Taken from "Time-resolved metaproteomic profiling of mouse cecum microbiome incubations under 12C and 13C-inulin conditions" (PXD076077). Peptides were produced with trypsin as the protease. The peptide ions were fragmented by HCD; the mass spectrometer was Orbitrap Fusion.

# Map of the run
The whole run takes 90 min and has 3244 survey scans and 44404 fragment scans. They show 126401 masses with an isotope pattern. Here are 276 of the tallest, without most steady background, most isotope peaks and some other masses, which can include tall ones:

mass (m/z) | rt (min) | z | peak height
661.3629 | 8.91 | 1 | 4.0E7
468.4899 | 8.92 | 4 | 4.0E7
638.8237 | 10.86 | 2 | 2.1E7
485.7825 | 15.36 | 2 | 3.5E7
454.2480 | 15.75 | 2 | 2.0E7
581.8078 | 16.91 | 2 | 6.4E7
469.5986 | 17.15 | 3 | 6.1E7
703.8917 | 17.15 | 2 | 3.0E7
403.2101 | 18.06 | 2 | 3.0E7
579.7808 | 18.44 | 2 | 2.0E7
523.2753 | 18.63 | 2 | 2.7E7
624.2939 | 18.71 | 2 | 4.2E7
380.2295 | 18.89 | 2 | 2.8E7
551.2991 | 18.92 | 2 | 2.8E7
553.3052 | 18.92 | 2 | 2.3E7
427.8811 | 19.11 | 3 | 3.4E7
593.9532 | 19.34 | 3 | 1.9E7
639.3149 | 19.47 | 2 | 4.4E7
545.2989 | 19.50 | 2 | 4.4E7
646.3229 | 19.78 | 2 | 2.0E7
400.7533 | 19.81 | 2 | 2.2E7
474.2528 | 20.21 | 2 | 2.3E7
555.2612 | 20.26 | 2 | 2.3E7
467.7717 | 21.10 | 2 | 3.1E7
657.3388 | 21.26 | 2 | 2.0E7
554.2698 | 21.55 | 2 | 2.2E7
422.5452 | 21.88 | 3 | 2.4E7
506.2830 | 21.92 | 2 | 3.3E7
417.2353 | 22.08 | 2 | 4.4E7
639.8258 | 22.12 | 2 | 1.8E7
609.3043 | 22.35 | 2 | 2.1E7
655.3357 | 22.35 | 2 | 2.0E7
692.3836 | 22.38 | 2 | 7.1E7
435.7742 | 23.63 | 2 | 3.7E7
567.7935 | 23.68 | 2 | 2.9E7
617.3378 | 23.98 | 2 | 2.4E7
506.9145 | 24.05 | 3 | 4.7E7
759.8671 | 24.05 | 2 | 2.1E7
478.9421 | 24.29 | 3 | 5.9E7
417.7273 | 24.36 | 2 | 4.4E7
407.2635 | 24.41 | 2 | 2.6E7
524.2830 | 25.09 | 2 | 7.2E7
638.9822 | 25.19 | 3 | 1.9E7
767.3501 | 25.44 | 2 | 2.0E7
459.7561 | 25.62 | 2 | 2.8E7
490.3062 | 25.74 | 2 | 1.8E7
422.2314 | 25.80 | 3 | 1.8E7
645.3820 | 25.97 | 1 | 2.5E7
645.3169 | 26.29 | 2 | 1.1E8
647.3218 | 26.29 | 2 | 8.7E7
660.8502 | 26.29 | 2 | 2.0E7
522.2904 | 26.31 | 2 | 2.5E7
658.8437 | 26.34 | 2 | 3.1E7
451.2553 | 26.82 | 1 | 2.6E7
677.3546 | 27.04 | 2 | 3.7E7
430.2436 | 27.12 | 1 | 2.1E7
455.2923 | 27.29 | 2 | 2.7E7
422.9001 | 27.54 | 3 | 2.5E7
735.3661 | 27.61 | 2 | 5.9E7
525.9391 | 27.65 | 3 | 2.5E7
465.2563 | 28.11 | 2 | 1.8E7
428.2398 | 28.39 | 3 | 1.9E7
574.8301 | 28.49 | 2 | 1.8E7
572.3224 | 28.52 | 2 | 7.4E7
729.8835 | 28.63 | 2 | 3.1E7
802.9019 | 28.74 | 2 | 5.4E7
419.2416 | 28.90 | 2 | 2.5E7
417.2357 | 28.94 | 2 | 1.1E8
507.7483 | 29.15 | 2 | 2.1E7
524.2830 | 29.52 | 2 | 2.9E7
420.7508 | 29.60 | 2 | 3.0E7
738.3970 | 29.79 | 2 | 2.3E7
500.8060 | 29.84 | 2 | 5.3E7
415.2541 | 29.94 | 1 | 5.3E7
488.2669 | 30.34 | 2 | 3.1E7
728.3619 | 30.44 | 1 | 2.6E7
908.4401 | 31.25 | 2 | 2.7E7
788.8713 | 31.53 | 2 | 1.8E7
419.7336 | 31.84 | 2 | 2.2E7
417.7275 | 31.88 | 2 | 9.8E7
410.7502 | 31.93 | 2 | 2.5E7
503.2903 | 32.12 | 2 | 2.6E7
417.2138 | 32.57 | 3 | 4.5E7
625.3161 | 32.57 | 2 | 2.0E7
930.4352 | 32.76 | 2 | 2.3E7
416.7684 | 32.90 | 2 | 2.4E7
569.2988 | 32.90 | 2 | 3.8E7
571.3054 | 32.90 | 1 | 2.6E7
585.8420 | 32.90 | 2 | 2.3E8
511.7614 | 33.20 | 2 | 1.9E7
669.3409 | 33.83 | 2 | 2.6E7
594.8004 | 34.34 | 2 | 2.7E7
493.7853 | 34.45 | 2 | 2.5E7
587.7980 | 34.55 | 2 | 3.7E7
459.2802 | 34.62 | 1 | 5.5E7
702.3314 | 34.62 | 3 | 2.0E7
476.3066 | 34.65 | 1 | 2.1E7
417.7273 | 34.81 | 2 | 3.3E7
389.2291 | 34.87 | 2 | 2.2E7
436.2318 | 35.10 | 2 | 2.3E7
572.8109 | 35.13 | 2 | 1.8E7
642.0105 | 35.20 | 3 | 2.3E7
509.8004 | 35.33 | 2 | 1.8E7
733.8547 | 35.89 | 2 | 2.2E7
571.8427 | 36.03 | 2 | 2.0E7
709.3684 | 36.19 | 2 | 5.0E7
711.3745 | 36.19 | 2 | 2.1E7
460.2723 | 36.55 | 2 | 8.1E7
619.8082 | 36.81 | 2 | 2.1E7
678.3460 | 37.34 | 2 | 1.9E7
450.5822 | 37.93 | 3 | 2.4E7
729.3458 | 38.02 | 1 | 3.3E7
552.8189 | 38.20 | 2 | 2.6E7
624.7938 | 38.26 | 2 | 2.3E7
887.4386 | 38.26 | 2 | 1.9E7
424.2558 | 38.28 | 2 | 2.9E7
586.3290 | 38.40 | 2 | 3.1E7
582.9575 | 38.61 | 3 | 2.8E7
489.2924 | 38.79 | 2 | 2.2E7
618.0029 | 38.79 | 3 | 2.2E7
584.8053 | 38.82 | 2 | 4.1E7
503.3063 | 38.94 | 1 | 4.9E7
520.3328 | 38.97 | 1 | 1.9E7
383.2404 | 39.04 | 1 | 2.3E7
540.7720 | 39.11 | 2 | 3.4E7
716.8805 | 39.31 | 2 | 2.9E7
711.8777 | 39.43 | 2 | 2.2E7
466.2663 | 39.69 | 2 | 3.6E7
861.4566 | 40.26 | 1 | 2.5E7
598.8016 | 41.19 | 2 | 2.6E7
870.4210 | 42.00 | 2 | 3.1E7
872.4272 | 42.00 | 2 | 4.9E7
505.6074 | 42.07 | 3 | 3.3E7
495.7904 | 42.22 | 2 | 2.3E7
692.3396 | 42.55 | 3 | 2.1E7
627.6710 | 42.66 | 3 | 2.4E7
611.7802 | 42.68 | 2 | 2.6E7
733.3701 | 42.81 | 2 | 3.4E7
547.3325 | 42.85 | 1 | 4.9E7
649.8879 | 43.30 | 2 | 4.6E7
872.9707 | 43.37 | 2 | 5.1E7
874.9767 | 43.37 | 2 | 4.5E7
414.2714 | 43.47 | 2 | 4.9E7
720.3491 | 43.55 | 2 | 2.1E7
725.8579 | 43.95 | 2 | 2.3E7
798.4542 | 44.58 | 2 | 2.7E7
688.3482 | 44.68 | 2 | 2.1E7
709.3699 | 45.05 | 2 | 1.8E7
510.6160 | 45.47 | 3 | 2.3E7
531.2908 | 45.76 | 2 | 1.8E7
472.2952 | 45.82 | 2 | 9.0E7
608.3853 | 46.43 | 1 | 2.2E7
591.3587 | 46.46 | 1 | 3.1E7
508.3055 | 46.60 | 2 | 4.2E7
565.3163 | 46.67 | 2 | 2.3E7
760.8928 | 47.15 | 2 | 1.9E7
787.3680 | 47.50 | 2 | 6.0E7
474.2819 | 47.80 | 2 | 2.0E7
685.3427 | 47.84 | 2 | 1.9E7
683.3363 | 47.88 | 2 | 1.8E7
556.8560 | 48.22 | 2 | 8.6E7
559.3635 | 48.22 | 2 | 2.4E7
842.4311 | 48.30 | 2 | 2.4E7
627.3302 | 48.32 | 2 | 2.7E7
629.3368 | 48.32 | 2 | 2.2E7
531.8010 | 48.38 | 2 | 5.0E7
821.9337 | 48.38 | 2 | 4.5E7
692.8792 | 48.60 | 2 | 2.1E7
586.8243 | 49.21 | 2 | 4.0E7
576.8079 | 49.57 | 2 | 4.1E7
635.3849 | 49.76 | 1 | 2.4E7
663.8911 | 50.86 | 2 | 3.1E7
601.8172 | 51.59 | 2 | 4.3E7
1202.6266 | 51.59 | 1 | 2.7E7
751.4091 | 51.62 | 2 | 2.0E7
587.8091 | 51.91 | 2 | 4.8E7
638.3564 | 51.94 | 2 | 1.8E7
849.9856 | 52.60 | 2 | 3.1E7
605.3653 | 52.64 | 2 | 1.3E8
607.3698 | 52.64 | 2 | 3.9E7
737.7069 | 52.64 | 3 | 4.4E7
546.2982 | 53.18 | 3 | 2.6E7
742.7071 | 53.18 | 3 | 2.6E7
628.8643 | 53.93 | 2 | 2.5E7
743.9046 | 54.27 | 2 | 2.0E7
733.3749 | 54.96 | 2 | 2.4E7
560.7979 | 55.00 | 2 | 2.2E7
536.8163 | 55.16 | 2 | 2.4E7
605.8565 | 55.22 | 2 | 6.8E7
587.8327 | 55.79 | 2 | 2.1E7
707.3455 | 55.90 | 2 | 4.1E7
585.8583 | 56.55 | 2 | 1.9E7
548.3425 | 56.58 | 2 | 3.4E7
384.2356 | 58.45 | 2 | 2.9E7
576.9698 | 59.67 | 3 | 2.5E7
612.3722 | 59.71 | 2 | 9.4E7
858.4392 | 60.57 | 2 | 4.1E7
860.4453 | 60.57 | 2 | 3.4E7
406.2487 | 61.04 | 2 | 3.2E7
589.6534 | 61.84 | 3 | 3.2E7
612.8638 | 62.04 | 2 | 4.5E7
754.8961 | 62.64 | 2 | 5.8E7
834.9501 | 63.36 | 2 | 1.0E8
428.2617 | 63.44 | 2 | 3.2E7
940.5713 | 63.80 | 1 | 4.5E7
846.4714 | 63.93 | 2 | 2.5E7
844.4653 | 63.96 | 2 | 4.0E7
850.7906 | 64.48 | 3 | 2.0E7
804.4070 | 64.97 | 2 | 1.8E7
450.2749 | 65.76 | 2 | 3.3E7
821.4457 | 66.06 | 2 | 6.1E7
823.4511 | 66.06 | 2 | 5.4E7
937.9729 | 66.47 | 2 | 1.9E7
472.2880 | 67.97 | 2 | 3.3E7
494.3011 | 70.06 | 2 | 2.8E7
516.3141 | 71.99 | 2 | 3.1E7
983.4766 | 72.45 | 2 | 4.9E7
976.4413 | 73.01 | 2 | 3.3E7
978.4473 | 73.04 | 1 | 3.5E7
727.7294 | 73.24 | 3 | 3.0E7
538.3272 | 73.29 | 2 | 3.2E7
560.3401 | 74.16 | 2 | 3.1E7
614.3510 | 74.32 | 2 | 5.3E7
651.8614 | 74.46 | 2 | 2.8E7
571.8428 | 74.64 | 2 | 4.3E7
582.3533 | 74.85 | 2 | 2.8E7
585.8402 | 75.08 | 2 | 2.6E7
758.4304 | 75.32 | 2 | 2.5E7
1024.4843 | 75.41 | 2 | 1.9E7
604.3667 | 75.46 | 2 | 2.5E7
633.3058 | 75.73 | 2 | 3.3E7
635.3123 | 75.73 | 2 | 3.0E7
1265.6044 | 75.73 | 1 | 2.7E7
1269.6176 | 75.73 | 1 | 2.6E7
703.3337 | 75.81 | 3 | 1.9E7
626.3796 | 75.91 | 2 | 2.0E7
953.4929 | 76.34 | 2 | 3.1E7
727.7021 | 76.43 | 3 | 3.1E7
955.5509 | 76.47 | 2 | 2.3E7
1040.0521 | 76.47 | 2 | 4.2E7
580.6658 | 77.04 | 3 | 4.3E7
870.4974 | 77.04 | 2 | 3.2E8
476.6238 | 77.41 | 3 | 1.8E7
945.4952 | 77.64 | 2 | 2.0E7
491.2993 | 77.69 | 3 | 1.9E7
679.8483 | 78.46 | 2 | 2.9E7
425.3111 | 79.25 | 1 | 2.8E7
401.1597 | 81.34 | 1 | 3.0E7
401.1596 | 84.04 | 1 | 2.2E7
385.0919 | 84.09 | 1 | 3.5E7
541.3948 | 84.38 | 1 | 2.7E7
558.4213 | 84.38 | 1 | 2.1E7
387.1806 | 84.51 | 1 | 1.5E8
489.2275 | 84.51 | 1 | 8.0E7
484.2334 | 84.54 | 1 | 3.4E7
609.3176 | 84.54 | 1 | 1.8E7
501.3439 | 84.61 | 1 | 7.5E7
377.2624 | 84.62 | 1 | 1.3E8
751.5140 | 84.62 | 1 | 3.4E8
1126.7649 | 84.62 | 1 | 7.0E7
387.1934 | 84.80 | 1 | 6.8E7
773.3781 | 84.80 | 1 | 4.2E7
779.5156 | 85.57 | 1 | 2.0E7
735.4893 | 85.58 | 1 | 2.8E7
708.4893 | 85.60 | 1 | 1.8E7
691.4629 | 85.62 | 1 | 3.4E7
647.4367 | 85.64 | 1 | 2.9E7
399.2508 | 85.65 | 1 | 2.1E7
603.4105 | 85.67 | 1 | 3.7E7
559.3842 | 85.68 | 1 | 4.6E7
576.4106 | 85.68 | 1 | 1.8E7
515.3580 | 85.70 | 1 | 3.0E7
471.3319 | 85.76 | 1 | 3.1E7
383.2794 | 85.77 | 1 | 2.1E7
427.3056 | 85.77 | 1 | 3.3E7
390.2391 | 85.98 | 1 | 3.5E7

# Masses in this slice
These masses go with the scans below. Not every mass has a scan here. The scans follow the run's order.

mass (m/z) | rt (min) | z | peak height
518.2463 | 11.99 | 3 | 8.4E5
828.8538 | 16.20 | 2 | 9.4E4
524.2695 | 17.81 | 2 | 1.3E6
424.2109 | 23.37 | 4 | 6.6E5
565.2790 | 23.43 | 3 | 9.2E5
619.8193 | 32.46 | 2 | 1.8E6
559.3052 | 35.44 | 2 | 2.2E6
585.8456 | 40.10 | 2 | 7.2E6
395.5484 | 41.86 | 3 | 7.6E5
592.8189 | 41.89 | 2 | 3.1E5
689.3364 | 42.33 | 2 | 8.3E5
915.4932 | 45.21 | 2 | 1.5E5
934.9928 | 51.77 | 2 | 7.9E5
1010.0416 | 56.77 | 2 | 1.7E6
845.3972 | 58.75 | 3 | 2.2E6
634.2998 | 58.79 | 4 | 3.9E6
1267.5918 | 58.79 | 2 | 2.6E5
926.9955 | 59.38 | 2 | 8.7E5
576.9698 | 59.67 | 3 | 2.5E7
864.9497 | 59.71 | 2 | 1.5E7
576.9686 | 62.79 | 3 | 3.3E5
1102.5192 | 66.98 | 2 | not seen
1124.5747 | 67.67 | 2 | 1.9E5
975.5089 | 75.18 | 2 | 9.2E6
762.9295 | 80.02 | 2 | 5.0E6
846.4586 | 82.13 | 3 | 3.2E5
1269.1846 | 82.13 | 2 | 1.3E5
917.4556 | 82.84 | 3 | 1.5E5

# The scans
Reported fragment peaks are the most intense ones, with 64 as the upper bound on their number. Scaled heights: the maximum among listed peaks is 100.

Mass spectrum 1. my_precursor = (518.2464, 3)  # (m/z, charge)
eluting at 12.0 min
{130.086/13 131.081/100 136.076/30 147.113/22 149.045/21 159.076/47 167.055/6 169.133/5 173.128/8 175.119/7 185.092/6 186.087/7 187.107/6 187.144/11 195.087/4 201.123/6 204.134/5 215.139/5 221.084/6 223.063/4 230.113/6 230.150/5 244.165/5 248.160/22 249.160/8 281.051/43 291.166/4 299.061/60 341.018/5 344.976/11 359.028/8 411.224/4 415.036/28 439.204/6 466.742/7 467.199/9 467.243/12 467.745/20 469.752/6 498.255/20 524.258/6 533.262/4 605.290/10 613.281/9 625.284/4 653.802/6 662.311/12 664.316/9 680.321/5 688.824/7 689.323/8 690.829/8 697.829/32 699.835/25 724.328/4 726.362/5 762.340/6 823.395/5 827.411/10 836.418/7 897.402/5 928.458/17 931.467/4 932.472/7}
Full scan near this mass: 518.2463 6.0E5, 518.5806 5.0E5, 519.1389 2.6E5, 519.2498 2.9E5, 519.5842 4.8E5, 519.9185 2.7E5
Peptide call: SAANSGHTTIDSYTK
Assignment confidence: 99%
Peaks accounted for:
131.081	a(2)
159.076	b(2)
697.829	y(13)^2
136.076	imm Y
248.160	y(2)
147.113	y(1)
498.255	y(4)
928.458	y(8)
130.086	y(1)-NH3
662.311	y(12)^2
187.144	int TI-CO
827.411	y(7)
605.290	y(11)^2
613.281	y(5)
689.323	y(13)-NH3^2
688.824	y(13)-H2O^2
186.087	int AN
653.802	y(12)-NH3^2
230.113	b(3)
524.258	y(9)-H2O^2
726.362	y(6)
230.150	y(2)-H2O
215.139	int TI
411.224	y(3)
195.087	int GH
533.262	y(9)^2

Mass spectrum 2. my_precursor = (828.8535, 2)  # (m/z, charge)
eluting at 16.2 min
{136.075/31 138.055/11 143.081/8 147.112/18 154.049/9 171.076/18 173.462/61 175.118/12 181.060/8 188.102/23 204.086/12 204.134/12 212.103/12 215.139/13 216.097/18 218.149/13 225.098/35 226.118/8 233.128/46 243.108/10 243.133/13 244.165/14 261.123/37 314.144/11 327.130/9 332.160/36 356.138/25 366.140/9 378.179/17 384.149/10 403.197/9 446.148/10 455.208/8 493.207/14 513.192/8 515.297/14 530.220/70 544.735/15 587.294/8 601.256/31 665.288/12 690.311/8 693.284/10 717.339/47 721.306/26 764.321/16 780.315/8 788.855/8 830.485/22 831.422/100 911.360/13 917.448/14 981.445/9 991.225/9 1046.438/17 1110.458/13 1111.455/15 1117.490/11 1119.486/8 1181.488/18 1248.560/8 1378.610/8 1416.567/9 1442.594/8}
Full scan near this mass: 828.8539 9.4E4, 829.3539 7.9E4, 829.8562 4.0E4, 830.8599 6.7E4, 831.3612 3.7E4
Peptide call: NTPYASQMAAEDC(+57.02)AK
Assignment confidence: 99%
Peaks accounted for:
530.220	b(5)-NH3
332.160	int PYA
136.075	imm Y
721.306	y(13)^2
188.102	a(2)
216.097	b(2)
147.112	y(1)
1181.488	y(11)
378.179	y(3)
764.321	y(7)
1111.455	y(10)+i
493.207	y(4)
1110.458	y(10)
218.149	y(2)
693.284	y(6)

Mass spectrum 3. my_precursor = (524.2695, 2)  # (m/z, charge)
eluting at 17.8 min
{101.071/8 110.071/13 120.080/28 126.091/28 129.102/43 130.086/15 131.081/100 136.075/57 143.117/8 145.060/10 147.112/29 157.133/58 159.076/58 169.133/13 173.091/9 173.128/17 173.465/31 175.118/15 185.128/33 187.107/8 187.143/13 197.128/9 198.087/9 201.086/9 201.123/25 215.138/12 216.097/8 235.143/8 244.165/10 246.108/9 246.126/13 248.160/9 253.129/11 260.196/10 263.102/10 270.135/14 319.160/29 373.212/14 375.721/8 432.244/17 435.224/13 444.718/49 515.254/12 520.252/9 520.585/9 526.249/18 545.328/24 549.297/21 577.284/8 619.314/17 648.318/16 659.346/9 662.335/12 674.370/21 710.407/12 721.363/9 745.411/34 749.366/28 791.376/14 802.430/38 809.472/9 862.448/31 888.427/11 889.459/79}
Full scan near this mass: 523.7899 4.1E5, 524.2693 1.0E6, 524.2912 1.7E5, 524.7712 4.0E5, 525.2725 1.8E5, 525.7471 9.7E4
Peptide call: SASGAELLGDK
Assignment confidence: 99%
Peaks accounted for:
131.081	a(2)
889.459	y(9)
159.076	b(2)
129.102	y(1)-H2O
802.430	y(8)
745.411	y(7)
319.160	y(3)
147.112	y(1)
545.328	y(5)
674.370	y(6)
432.244	y(4)
130.086	y(1)-NH3
246.108	b(3)
198.087	int ASG-H2O
216.097	int ASG

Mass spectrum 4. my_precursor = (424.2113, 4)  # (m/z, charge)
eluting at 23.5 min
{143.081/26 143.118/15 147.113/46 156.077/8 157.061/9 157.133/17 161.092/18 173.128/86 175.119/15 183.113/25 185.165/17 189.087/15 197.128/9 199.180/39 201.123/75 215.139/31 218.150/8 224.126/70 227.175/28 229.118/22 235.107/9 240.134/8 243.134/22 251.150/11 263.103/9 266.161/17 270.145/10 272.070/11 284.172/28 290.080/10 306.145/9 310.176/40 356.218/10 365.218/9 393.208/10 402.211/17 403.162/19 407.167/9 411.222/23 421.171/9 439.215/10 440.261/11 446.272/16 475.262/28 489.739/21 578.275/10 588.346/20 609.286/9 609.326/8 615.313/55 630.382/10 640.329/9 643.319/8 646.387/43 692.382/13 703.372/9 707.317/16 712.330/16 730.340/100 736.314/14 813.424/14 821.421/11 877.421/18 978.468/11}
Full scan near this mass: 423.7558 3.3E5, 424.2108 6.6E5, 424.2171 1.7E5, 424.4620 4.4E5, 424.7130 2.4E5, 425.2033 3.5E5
Peptide call: ILEC(+57.02)EDIEGTHLHK
Assignment confidence: 85%
Peaks accounted for:
147.113	y(1)
199.180	a(2)
284.172	y(2)
227.175	b(2)
402.211	y(7)-H2O^2
266.161	y(2)-H2O
692.382	y(6)
821.421	y(7)
356.218	b(3)

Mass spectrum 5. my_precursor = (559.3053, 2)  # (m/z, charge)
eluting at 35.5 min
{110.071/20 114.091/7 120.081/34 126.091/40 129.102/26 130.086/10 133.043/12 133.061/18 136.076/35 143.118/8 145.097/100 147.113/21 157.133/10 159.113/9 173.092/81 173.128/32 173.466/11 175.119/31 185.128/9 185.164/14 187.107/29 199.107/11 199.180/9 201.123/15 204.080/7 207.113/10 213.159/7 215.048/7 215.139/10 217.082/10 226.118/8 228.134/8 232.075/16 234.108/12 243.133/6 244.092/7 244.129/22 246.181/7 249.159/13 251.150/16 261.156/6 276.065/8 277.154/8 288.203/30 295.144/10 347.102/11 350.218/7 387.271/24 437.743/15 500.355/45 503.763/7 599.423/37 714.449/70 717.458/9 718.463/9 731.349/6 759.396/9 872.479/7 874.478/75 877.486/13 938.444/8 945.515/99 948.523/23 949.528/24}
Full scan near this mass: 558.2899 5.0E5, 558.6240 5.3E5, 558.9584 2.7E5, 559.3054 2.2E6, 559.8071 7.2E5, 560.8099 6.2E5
Peptide call: TAAC(+57.02)DVLVIR
Assignment confidence: 99%
Peaks accounted for:
145.097	a(2)
945.515	y(8)
173.092	b(2)
874.478	y(7)
714.449	y(6)
500.355	y(4)
599.423	y(5)
175.119	y(1)
288.203	y(2)
387.271	y(3)
244.129	b(3)
232.075	int AC(+57.02)
437.743	y(7)^2
185.164	int VL-CO
133.043	imm C(cam)
347.102	int AC(+57.02)D
226.118	b(3)-H2O
276.065	int C(+57.02)D
204.080	int AC(+57.02)-CO
213.159	int VL

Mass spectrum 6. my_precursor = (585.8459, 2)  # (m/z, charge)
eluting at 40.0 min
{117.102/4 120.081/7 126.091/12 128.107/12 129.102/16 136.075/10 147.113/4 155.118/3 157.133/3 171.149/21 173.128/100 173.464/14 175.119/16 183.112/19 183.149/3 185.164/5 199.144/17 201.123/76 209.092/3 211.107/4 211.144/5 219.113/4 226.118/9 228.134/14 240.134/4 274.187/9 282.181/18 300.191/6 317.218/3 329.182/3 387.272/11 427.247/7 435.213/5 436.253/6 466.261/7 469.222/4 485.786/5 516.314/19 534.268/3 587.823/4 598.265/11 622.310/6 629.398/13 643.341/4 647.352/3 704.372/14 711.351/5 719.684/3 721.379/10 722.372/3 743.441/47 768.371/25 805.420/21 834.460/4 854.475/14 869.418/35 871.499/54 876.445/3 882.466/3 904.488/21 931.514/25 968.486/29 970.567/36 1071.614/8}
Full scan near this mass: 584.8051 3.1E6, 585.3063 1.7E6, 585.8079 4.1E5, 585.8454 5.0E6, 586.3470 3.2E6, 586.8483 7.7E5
Peptide call: VTVQNLEIVR
Assignment confidence: 99%
Peaks accounted for:
173.128	a(2)
201.123	b(2)
871.499	y(7)
743.441	y(6)
970.567	y(8)
183.112	b(2)-H2O
516.314	y(4)
282.181	b(3)-H2O
175.119	y(1)
854.475	y(7)-NH3
228.134	int VQ
629.398	y(5)
387.272	y(3)
274.187	y(2)
1071.614	y(9)
427.247	y(7)-H2O^2
300.191	b(3)
436.253	y(7)^2
485.786	y(8)^2
329.182	int TVQ
Probably co-isolated: TVVTGIEM(+15.99)FR, charge 2, m/z 584.80; its peaks: y(3) 469.222, y(4) 598.265, y(5) 711.351, y(6) 768.371, y(7) 869.418, y(8) 968.486

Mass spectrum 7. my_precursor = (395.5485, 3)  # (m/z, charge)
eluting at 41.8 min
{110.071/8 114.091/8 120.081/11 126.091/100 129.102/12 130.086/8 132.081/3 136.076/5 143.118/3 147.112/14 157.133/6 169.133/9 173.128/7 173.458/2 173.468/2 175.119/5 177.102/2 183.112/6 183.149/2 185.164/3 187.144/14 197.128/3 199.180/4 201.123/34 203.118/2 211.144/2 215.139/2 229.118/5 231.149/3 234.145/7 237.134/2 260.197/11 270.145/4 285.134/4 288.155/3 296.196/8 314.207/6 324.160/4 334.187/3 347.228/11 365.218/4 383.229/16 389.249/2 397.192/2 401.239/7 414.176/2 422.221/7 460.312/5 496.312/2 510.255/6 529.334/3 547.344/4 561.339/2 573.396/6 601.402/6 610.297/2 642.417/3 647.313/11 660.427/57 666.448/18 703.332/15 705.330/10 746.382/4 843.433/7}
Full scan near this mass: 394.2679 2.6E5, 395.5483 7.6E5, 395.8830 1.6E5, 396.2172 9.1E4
Peptide call: LDLPVHFESK
Assignment confidence: 99%
Peaks accounted for:
201.123	a(2)
147.112	y(1)
129.102	y(1)-H2O
120.081	imm F
647.313	y(5)
110.071	imm H
130.086	y(1)-NH3
843.433	y(7)
422.221	y(7)^2
234.145	y(2)
314.207	a(3)
510.255	y(4)
229.118	b(2)
746.382	y(6)
324.160	y(5)^2
334.187	int PVH
610.297	int PVHFE
414.176	int HFE

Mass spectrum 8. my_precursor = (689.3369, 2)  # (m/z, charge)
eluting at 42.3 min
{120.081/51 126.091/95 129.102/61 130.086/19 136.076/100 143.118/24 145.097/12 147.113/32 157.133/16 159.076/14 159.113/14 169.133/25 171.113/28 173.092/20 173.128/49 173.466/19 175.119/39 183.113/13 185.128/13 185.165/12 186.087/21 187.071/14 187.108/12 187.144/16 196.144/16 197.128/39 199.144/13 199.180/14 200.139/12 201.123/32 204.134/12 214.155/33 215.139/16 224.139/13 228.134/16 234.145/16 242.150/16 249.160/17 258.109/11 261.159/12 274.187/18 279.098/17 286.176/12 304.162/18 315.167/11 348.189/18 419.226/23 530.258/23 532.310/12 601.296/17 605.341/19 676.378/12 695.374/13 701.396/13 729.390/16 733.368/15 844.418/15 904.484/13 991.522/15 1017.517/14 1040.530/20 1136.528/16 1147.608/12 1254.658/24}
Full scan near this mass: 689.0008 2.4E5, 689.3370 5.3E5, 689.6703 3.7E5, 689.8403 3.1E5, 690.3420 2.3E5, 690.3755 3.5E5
Peptide call: QLYDYYLANSK
Assignment confidence: 99%
Peaks accounted for:
136.076	imm Y
129.102	y(1)-H2O
214.155	a(2)
147.113	y(1)
419.226	y(4)
130.086	y(1)-NH3
348.189	y(3)
1136.528	y(9)
234.145	y(2)
242.150	b(2)
224.139	b(2)-H2O
695.374	y(6)
532.310	y(5)
Probably co-isolated: LGTGEAVAFDM(+15.99)IDKAPEER, charge 3, m/z 689.00; its peaks: b(2) 171.113, y(1) 175.119, y(2) 304.162, y(4) 530.258, y(5) 601.296, y(6) 729.390, y(7) 844.418

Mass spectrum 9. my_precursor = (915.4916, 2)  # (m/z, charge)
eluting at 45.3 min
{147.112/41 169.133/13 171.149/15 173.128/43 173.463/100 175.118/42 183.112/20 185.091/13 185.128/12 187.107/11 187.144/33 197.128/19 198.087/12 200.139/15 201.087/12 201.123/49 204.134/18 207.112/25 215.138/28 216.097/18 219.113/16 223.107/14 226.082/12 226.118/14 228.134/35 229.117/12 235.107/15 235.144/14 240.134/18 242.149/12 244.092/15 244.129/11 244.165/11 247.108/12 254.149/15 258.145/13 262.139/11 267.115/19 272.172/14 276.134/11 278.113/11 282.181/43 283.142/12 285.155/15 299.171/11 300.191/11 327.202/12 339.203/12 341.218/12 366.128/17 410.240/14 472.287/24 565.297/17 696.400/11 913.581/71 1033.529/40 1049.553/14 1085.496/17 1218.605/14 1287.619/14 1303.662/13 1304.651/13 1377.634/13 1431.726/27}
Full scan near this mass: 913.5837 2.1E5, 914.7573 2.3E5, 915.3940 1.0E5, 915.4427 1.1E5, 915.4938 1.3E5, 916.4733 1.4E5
Peptide call: VTVVGAGNVGATC(+57.02)ADVLVK
Assignment confidence: 90%
Peaks accounted for:
201.123	b(2)
173.128	a(2)
282.181	b(3)-H2O
147.112	y(1)
1033.529	y(10)
228.134	int VGA
1431.726	y(15)
183.112	b(2)-H2O
285.155	int VGAG
1303.662	y(13)
327.202	int VVGA
300.191	b(3)

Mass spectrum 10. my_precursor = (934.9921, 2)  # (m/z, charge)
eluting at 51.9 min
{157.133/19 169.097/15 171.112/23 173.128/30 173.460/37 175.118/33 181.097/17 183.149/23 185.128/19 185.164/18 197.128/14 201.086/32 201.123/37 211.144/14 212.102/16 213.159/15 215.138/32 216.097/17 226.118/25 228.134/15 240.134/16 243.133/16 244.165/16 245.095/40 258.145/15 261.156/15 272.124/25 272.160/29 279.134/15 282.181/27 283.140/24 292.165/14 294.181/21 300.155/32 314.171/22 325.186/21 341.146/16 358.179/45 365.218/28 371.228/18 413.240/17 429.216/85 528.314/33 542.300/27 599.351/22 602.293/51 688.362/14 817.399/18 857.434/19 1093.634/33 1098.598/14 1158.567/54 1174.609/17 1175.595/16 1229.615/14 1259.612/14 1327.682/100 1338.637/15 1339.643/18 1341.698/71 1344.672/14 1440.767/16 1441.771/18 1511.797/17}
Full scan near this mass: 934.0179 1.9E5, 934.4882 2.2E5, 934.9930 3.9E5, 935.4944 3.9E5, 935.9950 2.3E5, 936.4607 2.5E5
Peptide call: M(+15.99)PIAVPAGVTVEIAENNK
Assignment confidence: 90%
Peaks accounted for:
429.216	b(4)
1341.698	y(13)
358.179	b(3)
245.095	b(2)
365.218	b(4)-CH4SO
282.181	int PIA
226.118	int PAG
314.171	int EIA
294.181	b(3)-CH4SO
325.186	int VPAG
817.399	y(7)
1441.771	y(14)+i
1511.797	y(15)
181.097	b(2)-CH4SO
413.240	int VEIA
240.134	int GVT-H2O
1440.767	y(14)
228.134	int AGV
261.156	y(2)
258.145	int GVT
688.362	y(6)

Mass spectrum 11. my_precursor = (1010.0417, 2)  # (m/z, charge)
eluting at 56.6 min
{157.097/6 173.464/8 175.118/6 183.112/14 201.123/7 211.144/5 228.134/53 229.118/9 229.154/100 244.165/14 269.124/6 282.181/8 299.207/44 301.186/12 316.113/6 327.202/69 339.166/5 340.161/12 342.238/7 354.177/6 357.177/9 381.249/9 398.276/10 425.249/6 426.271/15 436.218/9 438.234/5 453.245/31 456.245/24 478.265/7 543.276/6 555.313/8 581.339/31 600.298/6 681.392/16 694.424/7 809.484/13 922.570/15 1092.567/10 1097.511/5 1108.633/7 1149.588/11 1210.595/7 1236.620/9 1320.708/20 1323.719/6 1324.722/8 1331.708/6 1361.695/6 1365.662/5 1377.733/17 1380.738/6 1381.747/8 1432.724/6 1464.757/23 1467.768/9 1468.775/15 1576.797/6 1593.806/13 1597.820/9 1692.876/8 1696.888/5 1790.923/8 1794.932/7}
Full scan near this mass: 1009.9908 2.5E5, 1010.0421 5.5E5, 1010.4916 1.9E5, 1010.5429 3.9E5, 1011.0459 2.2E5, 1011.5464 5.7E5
Peptide call: VGAVVESGPDADIKPGNALPL
Assignment confidence: 99%
Peaks accounted for:
229.154	y(2)
327.202	b(4)
228.134	b(3)
299.207	a(4)
453.245	int PGNAL
1464.757	y(15)
1320.708	y(13)
1377.733	y(14)
681.392	y(7)
922.570	y(9)
426.271	b(5)
809.484	y(8)
1593.806	y(16)
340.161	int PGNA
398.276	a(5)
229.118	int VE
282.181	int ALP
555.313	b(6)
1790.923	b(19)
1692.876	y(17)
201.123	int VE-CO
1210.595	b(13)
342.238	y(3)
1108.633	y(11)
157.097	b(2)
269.124	int PGN
211.144	y(2)-H2O
1097.511	b(12)

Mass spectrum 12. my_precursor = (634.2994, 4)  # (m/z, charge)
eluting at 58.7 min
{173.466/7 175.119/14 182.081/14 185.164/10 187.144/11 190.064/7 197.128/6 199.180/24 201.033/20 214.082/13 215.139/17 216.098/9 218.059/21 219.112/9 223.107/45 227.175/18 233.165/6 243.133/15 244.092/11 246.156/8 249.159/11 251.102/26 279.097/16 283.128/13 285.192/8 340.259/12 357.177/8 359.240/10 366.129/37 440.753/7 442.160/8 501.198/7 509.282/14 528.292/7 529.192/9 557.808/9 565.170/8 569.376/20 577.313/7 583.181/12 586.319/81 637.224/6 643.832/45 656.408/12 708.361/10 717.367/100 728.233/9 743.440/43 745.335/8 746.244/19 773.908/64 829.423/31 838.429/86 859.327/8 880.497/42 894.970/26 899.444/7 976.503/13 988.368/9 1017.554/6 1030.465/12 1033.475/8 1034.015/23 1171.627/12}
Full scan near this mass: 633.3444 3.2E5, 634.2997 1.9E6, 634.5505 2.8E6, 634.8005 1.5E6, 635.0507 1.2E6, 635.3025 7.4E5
Peptide call: GC(+57.02)SYDYIEIFDGPHHSSPLIAR
Assignment confidence: 99%
Peaks accounted for:
717.367	y(13)^2
838.429	y(15)^2
586.319	y(11)^2
773.908	y(14)^2
223.107	int SY-CO
643.832	y(12)^2
743.440	y(7)
880.497	y(8)
366.129	int SYD
829.423	y(15)-H2O^2
251.102	int SY
894.970	y(16)^2
199.180	int LI-CO
1034.015	y(18)^2
218.059	b(2)
569.376	y(5)
746.244	b(6)
227.175	int LI
215.139	int IE-CO
279.097	int YD
243.133	int IE
175.119	y(1)
509.282	y(9)^2
976.503	y(17)^2
583.181	b(5)
656.408	y(6)
1171.627	y(11)
359.240	y(3)
708.361	y(13)-H2O^2
529.192	int SYDY
557.808	y(10)^2
728.233	b(6)-H2O
988.368	b(8)
246.156	y(2)
285.192	y(5)^2
859.327	b(7)
565.170	b(5)-H2O
442.160	int YDY
190.064	a(2)
440.753	y(8)^2
577.313	y(11)-H2O^2
1017.554	y(9)

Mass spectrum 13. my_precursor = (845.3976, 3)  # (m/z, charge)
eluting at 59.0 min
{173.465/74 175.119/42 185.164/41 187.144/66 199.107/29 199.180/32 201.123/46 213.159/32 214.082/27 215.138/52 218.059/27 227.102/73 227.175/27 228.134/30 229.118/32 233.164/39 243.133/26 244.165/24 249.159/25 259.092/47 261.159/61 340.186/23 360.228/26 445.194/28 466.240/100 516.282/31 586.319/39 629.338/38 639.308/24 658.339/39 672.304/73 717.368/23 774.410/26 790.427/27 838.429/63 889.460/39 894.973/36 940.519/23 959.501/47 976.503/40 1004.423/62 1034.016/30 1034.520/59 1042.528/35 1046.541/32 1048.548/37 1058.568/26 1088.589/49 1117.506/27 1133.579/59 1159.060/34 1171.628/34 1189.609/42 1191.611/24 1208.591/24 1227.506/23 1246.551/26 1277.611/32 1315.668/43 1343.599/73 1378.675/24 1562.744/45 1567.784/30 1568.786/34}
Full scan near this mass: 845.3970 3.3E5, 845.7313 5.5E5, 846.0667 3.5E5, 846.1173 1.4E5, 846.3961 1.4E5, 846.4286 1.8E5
The same neutral mass as scan 12, at another charge and at about the same time. The peaks in common include that scan's y(1), y(11), y(11)^2, y(13)^2, y(15)^2, y(16)^2, y(17)^2 and y(18)^2.
Peptide call: GC(+57.02)SYDYIEIFDGPHHSSPLIAR
Assignment confidence: 90%
Peaks accounted for:
838.429	y(15)^2
1034.520	y(18)^2+i
175.119	y(1)
976.503	y(17)^2
586.319	y(11)^2
894.973	y(16)^2
1159.060	y(20)^2
1171.628	y(11)
1034.016	y(18)^2
218.059	b(2)
717.368	y(13)^2

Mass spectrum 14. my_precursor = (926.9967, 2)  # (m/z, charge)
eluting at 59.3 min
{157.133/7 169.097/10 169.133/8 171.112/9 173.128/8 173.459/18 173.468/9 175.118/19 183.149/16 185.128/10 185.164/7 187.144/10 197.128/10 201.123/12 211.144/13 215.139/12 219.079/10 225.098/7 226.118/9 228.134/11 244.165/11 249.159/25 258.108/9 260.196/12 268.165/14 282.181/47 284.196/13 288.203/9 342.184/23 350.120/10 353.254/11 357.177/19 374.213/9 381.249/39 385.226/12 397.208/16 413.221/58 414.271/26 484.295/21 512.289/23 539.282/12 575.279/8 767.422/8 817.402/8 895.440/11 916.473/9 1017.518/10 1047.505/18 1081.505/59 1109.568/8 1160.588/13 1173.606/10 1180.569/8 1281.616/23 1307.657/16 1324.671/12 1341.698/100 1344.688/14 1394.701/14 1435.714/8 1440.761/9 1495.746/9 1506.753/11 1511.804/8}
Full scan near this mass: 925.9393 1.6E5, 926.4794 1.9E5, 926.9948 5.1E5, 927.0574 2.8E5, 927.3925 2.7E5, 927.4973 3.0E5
Relative to scan 10, the neutral mass is about 15.99 Da lighter. The peaks in common include scan 10's y(7), y(13), y(14) and y(15). Moved by the same mass: that scan's b(3) to 342.184, b(4) to 413.221.
Peptide call: MPIAVPAGVTVEIAENNK
Assignment confidence: 90%
Peaks accounted for:
1341.698	y(13)
413.221	b(4)
282.181	int PIA
381.249	int PIAV
512.289	b(5)
342.184	b(3)
484.295	a(5)
268.165	int AVP
284.196	int IAV
385.226	a(4)
1324.671	y(13)-NH3
228.134	int AGV
1173.606	y(11)
1017.518	y(9)
226.118	int PAG
916.473	y(8)
1440.761	y(14)
1511.804	y(15)
575.279	y(5)
817.402	y(7)

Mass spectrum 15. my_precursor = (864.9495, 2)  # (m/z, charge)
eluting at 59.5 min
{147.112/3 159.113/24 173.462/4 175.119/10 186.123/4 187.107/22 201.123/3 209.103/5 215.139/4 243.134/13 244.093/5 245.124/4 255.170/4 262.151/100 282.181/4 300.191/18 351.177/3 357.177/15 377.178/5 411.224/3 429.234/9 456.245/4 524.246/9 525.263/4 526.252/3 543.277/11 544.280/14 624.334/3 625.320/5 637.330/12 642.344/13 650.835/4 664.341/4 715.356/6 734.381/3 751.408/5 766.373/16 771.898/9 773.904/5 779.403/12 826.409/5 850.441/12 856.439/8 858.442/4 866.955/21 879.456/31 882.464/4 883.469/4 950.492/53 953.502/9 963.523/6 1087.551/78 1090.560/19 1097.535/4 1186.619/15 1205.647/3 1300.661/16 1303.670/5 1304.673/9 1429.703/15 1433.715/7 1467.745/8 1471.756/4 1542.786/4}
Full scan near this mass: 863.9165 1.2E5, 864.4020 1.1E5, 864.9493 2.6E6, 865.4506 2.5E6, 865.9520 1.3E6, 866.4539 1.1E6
Peptide call: SVIENVHALEIFDSR
Assignment confidence: 99%
Peaks accounted for:
262.151	y(2)
1087.551	y(9)
950.492	y(8)
879.456	y(7)
159.113	a(2)
187.107	b(2)
300.191	b(3)
1300.661	y(11)
766.373	y(6)
357.177	int IEN
1429.703	y(12)
1186.619	y(10)
544.280	y(9)^2
642.344	b(6)
243.134	int IE
779.403	b(7)
637.330	y(5)
850.441	b(8)
543.277	b(5)
175.119	y(1)
771.898	y(13)^2
524.246	y(4)
429.234	b(4)
1467.745	b(13)
856.439	prec-NH3^2
963.523	b(9)
715.356	y(12)^2
244.093	int EN
751.408	a(7)
625.320	b(6)-NH3
377.178	y(3)
209.103	int HA
215.139	int IE-CO
525.263	b(5)-H2O
245.124	y(2)-NH3
1542.786	y(13)
650.835	y(11)^2
282.181	b(3)-H2O
456.245	int VIEN
624.334	b(6)-H2O
1205.647	b(11)
411.224	b(4)-H2O
526.252	b(5)-NH3
734.381	b(13)^2
351.177	int NVH

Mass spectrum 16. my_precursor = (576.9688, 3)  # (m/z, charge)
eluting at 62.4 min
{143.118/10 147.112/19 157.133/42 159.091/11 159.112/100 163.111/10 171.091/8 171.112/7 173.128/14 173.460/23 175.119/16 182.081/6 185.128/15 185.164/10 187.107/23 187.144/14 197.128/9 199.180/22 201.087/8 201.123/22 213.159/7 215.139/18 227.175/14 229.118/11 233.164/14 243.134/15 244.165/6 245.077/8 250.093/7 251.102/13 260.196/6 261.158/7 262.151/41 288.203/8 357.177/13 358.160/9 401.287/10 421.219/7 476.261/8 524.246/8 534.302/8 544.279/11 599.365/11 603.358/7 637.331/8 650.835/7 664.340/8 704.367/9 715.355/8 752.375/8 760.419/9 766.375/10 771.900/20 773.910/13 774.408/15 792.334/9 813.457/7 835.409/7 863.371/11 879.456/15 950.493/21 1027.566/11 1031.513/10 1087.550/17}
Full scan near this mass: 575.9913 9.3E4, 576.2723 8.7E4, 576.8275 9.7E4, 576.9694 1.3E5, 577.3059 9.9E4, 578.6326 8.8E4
Same neutral mass as scan 15, in a different charge state, but 3 min later. Recurring here: that scan's y(6), y(7), y(8), y(9), y(9)^2, y(11)^2, y(12)^2 and y(13)^2.
Peptide call: SVIENVHALEIFDSR
Assignment confidence: 99%
Peaks accounted for:
159.112	a(2)
262.151	y(2)
187.107	b(2)
950.493	y(8)
771.900	y(13)^2
1087.550	y(9)
175.119	y(1)
879.456	y(7)
357.177	int IEN
544.279	y(9)^2
766.375	y(6)
524.246	y(4)
637.331	y(5)
715.355	y(12)^2
650.835	y(11)^2

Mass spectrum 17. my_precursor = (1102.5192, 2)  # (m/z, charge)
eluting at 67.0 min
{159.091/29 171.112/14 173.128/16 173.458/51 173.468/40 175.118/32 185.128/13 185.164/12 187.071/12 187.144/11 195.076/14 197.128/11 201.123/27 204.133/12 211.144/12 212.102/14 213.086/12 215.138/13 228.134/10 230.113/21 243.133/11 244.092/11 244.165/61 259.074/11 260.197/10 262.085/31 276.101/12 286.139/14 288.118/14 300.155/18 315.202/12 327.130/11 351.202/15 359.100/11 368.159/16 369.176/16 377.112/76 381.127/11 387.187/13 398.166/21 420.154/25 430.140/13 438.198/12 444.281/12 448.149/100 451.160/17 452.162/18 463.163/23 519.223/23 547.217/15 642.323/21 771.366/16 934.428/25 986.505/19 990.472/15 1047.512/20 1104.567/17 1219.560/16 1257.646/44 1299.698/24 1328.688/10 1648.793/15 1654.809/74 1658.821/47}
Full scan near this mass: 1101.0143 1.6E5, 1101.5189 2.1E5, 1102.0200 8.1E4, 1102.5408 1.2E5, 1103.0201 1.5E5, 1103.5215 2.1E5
Peptide call: C(+57.02)TDAVPDNAPILYEYGAFGK via the M+3 peak
Assignment confidence: 99%
Peaks accounted for:
448.149	b(4)
377.112	b(3)
1654.809	y(15)
1257.646	y(11)
262.085	b(2)
420.154	a(4)
934.428	y(8)
519.223	a(5)
642.323	y(6)
398.166	int PDNA
1047.512	y(9)
771.366	y(7)
351.202	y(3)
547.217	b(5)
286.139	int DAV
288.118	int TDA
430.140	b(4)-H2O
387.187	int TDAV
204.133	y(2)
359.100	b(3)-H2O
327.130	int PDN
1328.688	y(12)

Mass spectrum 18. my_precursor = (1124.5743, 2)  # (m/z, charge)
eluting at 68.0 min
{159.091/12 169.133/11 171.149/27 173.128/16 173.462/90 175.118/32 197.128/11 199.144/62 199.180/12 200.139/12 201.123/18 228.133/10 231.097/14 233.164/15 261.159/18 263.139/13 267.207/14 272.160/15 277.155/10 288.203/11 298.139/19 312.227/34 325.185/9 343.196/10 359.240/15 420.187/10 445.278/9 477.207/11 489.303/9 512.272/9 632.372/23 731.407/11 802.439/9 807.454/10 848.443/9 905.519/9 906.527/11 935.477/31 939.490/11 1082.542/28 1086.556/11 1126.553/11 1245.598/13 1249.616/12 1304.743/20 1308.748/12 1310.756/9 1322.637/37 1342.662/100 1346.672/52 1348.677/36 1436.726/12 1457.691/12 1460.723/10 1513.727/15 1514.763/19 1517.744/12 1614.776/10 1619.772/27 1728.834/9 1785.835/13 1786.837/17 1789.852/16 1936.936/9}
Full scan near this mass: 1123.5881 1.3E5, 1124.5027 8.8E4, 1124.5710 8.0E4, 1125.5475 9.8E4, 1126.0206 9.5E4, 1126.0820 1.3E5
Peptide call: IVIFAGGTGSPYFSTDTTAALR via the M+3 peak
Assignment confidence: 90%
Peaks accounted for:
1342.662	y(12)
175.118	y(1)
935.477	y(9)
1082.542	y(10)
632.372	y(6)
359.240	y(3)
1245.598	y(11)
288.203	y(2)
848.443	y(8)

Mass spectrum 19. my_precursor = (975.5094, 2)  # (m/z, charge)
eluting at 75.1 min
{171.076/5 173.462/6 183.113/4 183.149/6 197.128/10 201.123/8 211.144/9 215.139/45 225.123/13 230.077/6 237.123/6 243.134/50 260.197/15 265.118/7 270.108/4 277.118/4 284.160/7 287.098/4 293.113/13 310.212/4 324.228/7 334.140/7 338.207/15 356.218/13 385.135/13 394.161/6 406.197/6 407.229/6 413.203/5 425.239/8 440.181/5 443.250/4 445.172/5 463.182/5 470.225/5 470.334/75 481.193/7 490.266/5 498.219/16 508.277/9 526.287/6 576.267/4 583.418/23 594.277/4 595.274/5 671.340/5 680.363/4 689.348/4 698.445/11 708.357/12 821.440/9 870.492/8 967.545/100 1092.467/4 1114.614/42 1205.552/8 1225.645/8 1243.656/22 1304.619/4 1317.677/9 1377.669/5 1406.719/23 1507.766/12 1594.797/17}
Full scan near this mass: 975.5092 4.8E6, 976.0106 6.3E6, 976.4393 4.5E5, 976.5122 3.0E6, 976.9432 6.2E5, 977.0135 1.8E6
Peptide call: ELLSTYEFPGDDIPIIK
Assignment confidence: 99%
Peaks accounted for:
967.545	y(9)
470.334	y(4)
243.134	b(2)
215.139	a(2)
1114.614	y(10)
583.418	y(5)
1406.719	y(12)
1243.656	y(11)
1594.797	y(14)
498.219	int PGDDI
260.197	y(2)
338.207	b(3)-H2O
356.218	b(3)
225.123	b(2)-H2O
385.135	int PGDD
293.113	int YE
1507.766	y(13)
698.445	y(6)
211.144	int IP
201.123	int LS
425.239	b(4)-H2O
1225.645	y(11)-H2O
870.492	y(8)
324.228	int IPI
265.118	int TY
481.193	int STYE
394.161	int TYE
526.287	b(5)-H2O
237.123	int TY-CO
183.149	int IP-CO
595.274	int PGDDIP
440.181	int YEF
183.113	int LS-H2O
443.250	b(4)
270.108	int PGD
277.118	int EF
689.348	b(6)-H2O
Probably co-isolated: NDGVDFVLEC(+57.02)TGFYTSK, charge 2, m/z 976.44; its peaks: b(2) 230.077, b(3) 287.098, y(9) 1092.467, y(10) 1205.552, y(11) 1304.619

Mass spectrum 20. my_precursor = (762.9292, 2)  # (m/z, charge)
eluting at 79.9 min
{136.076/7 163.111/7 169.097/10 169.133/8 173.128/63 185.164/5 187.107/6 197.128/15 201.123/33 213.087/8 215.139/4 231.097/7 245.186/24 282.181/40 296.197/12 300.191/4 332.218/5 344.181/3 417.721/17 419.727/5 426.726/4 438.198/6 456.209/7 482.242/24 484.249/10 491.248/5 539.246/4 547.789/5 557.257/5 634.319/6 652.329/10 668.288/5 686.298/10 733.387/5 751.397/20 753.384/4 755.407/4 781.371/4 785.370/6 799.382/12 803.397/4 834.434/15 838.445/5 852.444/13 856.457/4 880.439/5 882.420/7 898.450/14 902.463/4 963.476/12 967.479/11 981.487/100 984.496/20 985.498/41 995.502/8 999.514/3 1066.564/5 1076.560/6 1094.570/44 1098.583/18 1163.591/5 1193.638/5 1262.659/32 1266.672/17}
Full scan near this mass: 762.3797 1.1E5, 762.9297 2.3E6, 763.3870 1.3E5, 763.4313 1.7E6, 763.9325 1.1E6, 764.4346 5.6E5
Peptide call: VPVPDGSVTELVSIL
Assignment confidence: 98%
Peaks accounted for:
981.487	b(10)
1094.570	b(11)
282.181	int LVS-H2O
1262.659	b(13)-H2O
245.186	y(2)
751.397	b(8)
834.434	b(9)-H2O
197.128	b(2)
852.444	b(9)
963.476	b(10)-H2O
296.197	b(3)
652.329	b(7)
169.133	a(2)
456.209	int PDGSV
1076.560	b(11)-H2O
634.319	b(7)-H2O
733.387	b(8)-H2O
332.218	y(3)
1193.638	b(12)
557.257	int PDGSVT
300.191	int LVS
344.181	int TEL

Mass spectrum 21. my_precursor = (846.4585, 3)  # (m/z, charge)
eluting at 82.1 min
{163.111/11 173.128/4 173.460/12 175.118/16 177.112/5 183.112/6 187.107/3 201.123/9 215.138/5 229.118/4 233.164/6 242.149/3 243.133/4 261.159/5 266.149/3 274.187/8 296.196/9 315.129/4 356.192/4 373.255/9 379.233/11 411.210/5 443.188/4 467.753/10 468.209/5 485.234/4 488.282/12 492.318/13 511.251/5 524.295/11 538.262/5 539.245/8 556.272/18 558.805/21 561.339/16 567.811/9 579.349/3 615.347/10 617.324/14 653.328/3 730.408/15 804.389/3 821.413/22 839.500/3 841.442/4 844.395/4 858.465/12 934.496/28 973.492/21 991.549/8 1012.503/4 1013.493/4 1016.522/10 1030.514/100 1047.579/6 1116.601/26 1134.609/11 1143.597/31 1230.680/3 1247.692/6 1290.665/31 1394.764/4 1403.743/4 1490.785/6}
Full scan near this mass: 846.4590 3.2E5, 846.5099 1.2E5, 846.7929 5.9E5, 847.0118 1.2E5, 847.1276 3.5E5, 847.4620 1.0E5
Peptide call: LGANEAPPAIISVFLGEQLEDVVR
Assignment confidence: 99%
Peaks accounted for:
934.496	b(10)
1116.601	b(12)-H2O
821.413	b(9)
556.272	b(6)
175.118	y(1)
730.408	y(6)
617.324	y(5)
492.318	int PPAII
488.282	y(4)
858.465	y(7)
379.233	int PPAI
1134.609	b(12)
373.255	y(3)
539.245	b(6)-NH3
274.187	y(2)
991.549	y(18)^2
1490.785	y(13)
1047.579	b(11)
468.209	b(5)-NH3
538.262	b(6)-H2O
315.129	int ANE
1403.743	y(12)
485.234	b(5)
841.442	y(7)-NH3
356.192	b(4)
242.149	b(3)
653.328	b(7)
579.349	int PPAIIS
266.149	int APP
804.389	b(9)-NH3

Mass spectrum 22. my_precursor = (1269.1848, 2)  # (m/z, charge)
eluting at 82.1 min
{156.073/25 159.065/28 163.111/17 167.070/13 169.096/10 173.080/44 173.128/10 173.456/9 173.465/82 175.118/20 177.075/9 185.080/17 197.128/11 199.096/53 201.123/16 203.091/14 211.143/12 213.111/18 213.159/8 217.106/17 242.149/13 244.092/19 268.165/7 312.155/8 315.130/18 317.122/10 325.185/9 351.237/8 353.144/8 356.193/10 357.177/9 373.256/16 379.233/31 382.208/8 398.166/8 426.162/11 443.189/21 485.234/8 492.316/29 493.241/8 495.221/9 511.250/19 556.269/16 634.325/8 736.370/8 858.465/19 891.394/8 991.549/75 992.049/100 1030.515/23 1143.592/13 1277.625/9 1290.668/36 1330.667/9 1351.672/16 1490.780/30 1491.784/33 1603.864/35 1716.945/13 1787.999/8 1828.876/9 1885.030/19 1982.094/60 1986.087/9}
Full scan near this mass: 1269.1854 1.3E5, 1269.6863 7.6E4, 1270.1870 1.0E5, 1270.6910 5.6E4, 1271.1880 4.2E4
The same neutral mass as scan 21, in a different charge state and at about the same time. The peaks in common include scan 21's b(4), b(5), b(6), y(1), y(3), y(7), y(13) and y(18)^2.
Peptide call: LGANEAPPAIISVFLGEQLEDVVR
Assignment confidence: 99%
Peaks accounted for:
992.049	y(18)^2+i
991.549	y(18)^2
1982.094	y(18)
1603.864	y(14)
1491.784	y(13)+i
379.233	int PPAI
1490.780	y(13)
492.316	int PPAII
175.118	y(1)
858.465	y(7)
1885.030	y(17)
315.130	int ANE
373.256	y(3)
556.269	b(6)
242.149	b(3)
1716.945	y(15)
356.193	b(4)
1787.999	y(16)
485.234	b(5)

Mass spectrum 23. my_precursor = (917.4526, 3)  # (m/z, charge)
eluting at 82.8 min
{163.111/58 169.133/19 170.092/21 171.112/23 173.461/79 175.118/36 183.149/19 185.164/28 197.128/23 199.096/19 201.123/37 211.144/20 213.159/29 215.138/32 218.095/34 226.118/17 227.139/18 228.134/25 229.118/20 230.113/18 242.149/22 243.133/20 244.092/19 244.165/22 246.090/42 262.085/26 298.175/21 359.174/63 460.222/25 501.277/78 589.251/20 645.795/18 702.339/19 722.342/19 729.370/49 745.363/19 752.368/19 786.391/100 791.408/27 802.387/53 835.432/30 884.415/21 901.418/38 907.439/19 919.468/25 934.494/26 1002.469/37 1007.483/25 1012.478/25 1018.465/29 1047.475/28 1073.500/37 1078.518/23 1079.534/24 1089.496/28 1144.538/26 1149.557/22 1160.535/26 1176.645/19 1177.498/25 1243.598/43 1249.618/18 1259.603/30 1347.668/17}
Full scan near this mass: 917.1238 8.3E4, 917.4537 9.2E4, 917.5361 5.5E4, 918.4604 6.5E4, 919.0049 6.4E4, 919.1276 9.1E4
Peptide call: no peptide assigned

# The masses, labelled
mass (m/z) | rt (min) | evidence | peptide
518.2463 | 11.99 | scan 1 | SAANSGHTTIDSYTK
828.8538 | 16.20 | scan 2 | NTPYASQMAAEDC(+57.02)AK
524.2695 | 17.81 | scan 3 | SASGAELLGDK
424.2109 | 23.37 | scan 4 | ILEC(+57.02)EDIEGTHLHK
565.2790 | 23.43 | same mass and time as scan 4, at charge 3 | ILEC(+57.02)EDIEGTHLHK
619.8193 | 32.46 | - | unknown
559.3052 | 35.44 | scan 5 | TAAC(+57.02)DVLVIR
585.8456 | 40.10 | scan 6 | VTVQNLEIVR
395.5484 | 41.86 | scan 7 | LDLPVHFESK
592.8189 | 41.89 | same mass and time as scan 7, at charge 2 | LDLPVHFESK
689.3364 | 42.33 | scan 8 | QLYDYYLANSK
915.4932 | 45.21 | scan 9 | VTVVGAGNVGATC(+57.02)ADVLVK
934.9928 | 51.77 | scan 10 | M(+15.99)PIAVPAGVTVEIAENNK
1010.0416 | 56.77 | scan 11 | VGAVVESGPDADIKPGNALPL
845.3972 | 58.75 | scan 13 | GC(+57.02)SYDYIEIFDGPHHSSPLIAR
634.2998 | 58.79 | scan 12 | GC(+57.02)SYDYIEIFDGPHHSSPLIAR
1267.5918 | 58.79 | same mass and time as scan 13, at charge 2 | GC(+57.02)SYDYIEIFDGPHHSSPLIAR
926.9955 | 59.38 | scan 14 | MPIAVPAGVTVEIAENNK
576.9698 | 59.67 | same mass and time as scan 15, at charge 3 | SVIENVHALEIFDSR
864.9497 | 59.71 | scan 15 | SVIENVHALEIFDSR
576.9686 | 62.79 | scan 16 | SVIENVHALEIFDSR
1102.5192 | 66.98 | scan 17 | C(+57.02)TDAVPDNAPILYEYGAFGK via the M+3 peak
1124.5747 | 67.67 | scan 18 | IVIFAGGTGSPYFSTDTTAALR via the M+3 peak
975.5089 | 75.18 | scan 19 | ELLSTYEFPGDDIPIIK
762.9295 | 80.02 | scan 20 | VPVPDGSVTELVSIL
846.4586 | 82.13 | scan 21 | LGANEAPPAIISVFLGEQLEDVVR
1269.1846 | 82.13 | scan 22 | LGANEAPPAIISVFLGEQLEDVVR
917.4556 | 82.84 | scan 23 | unknown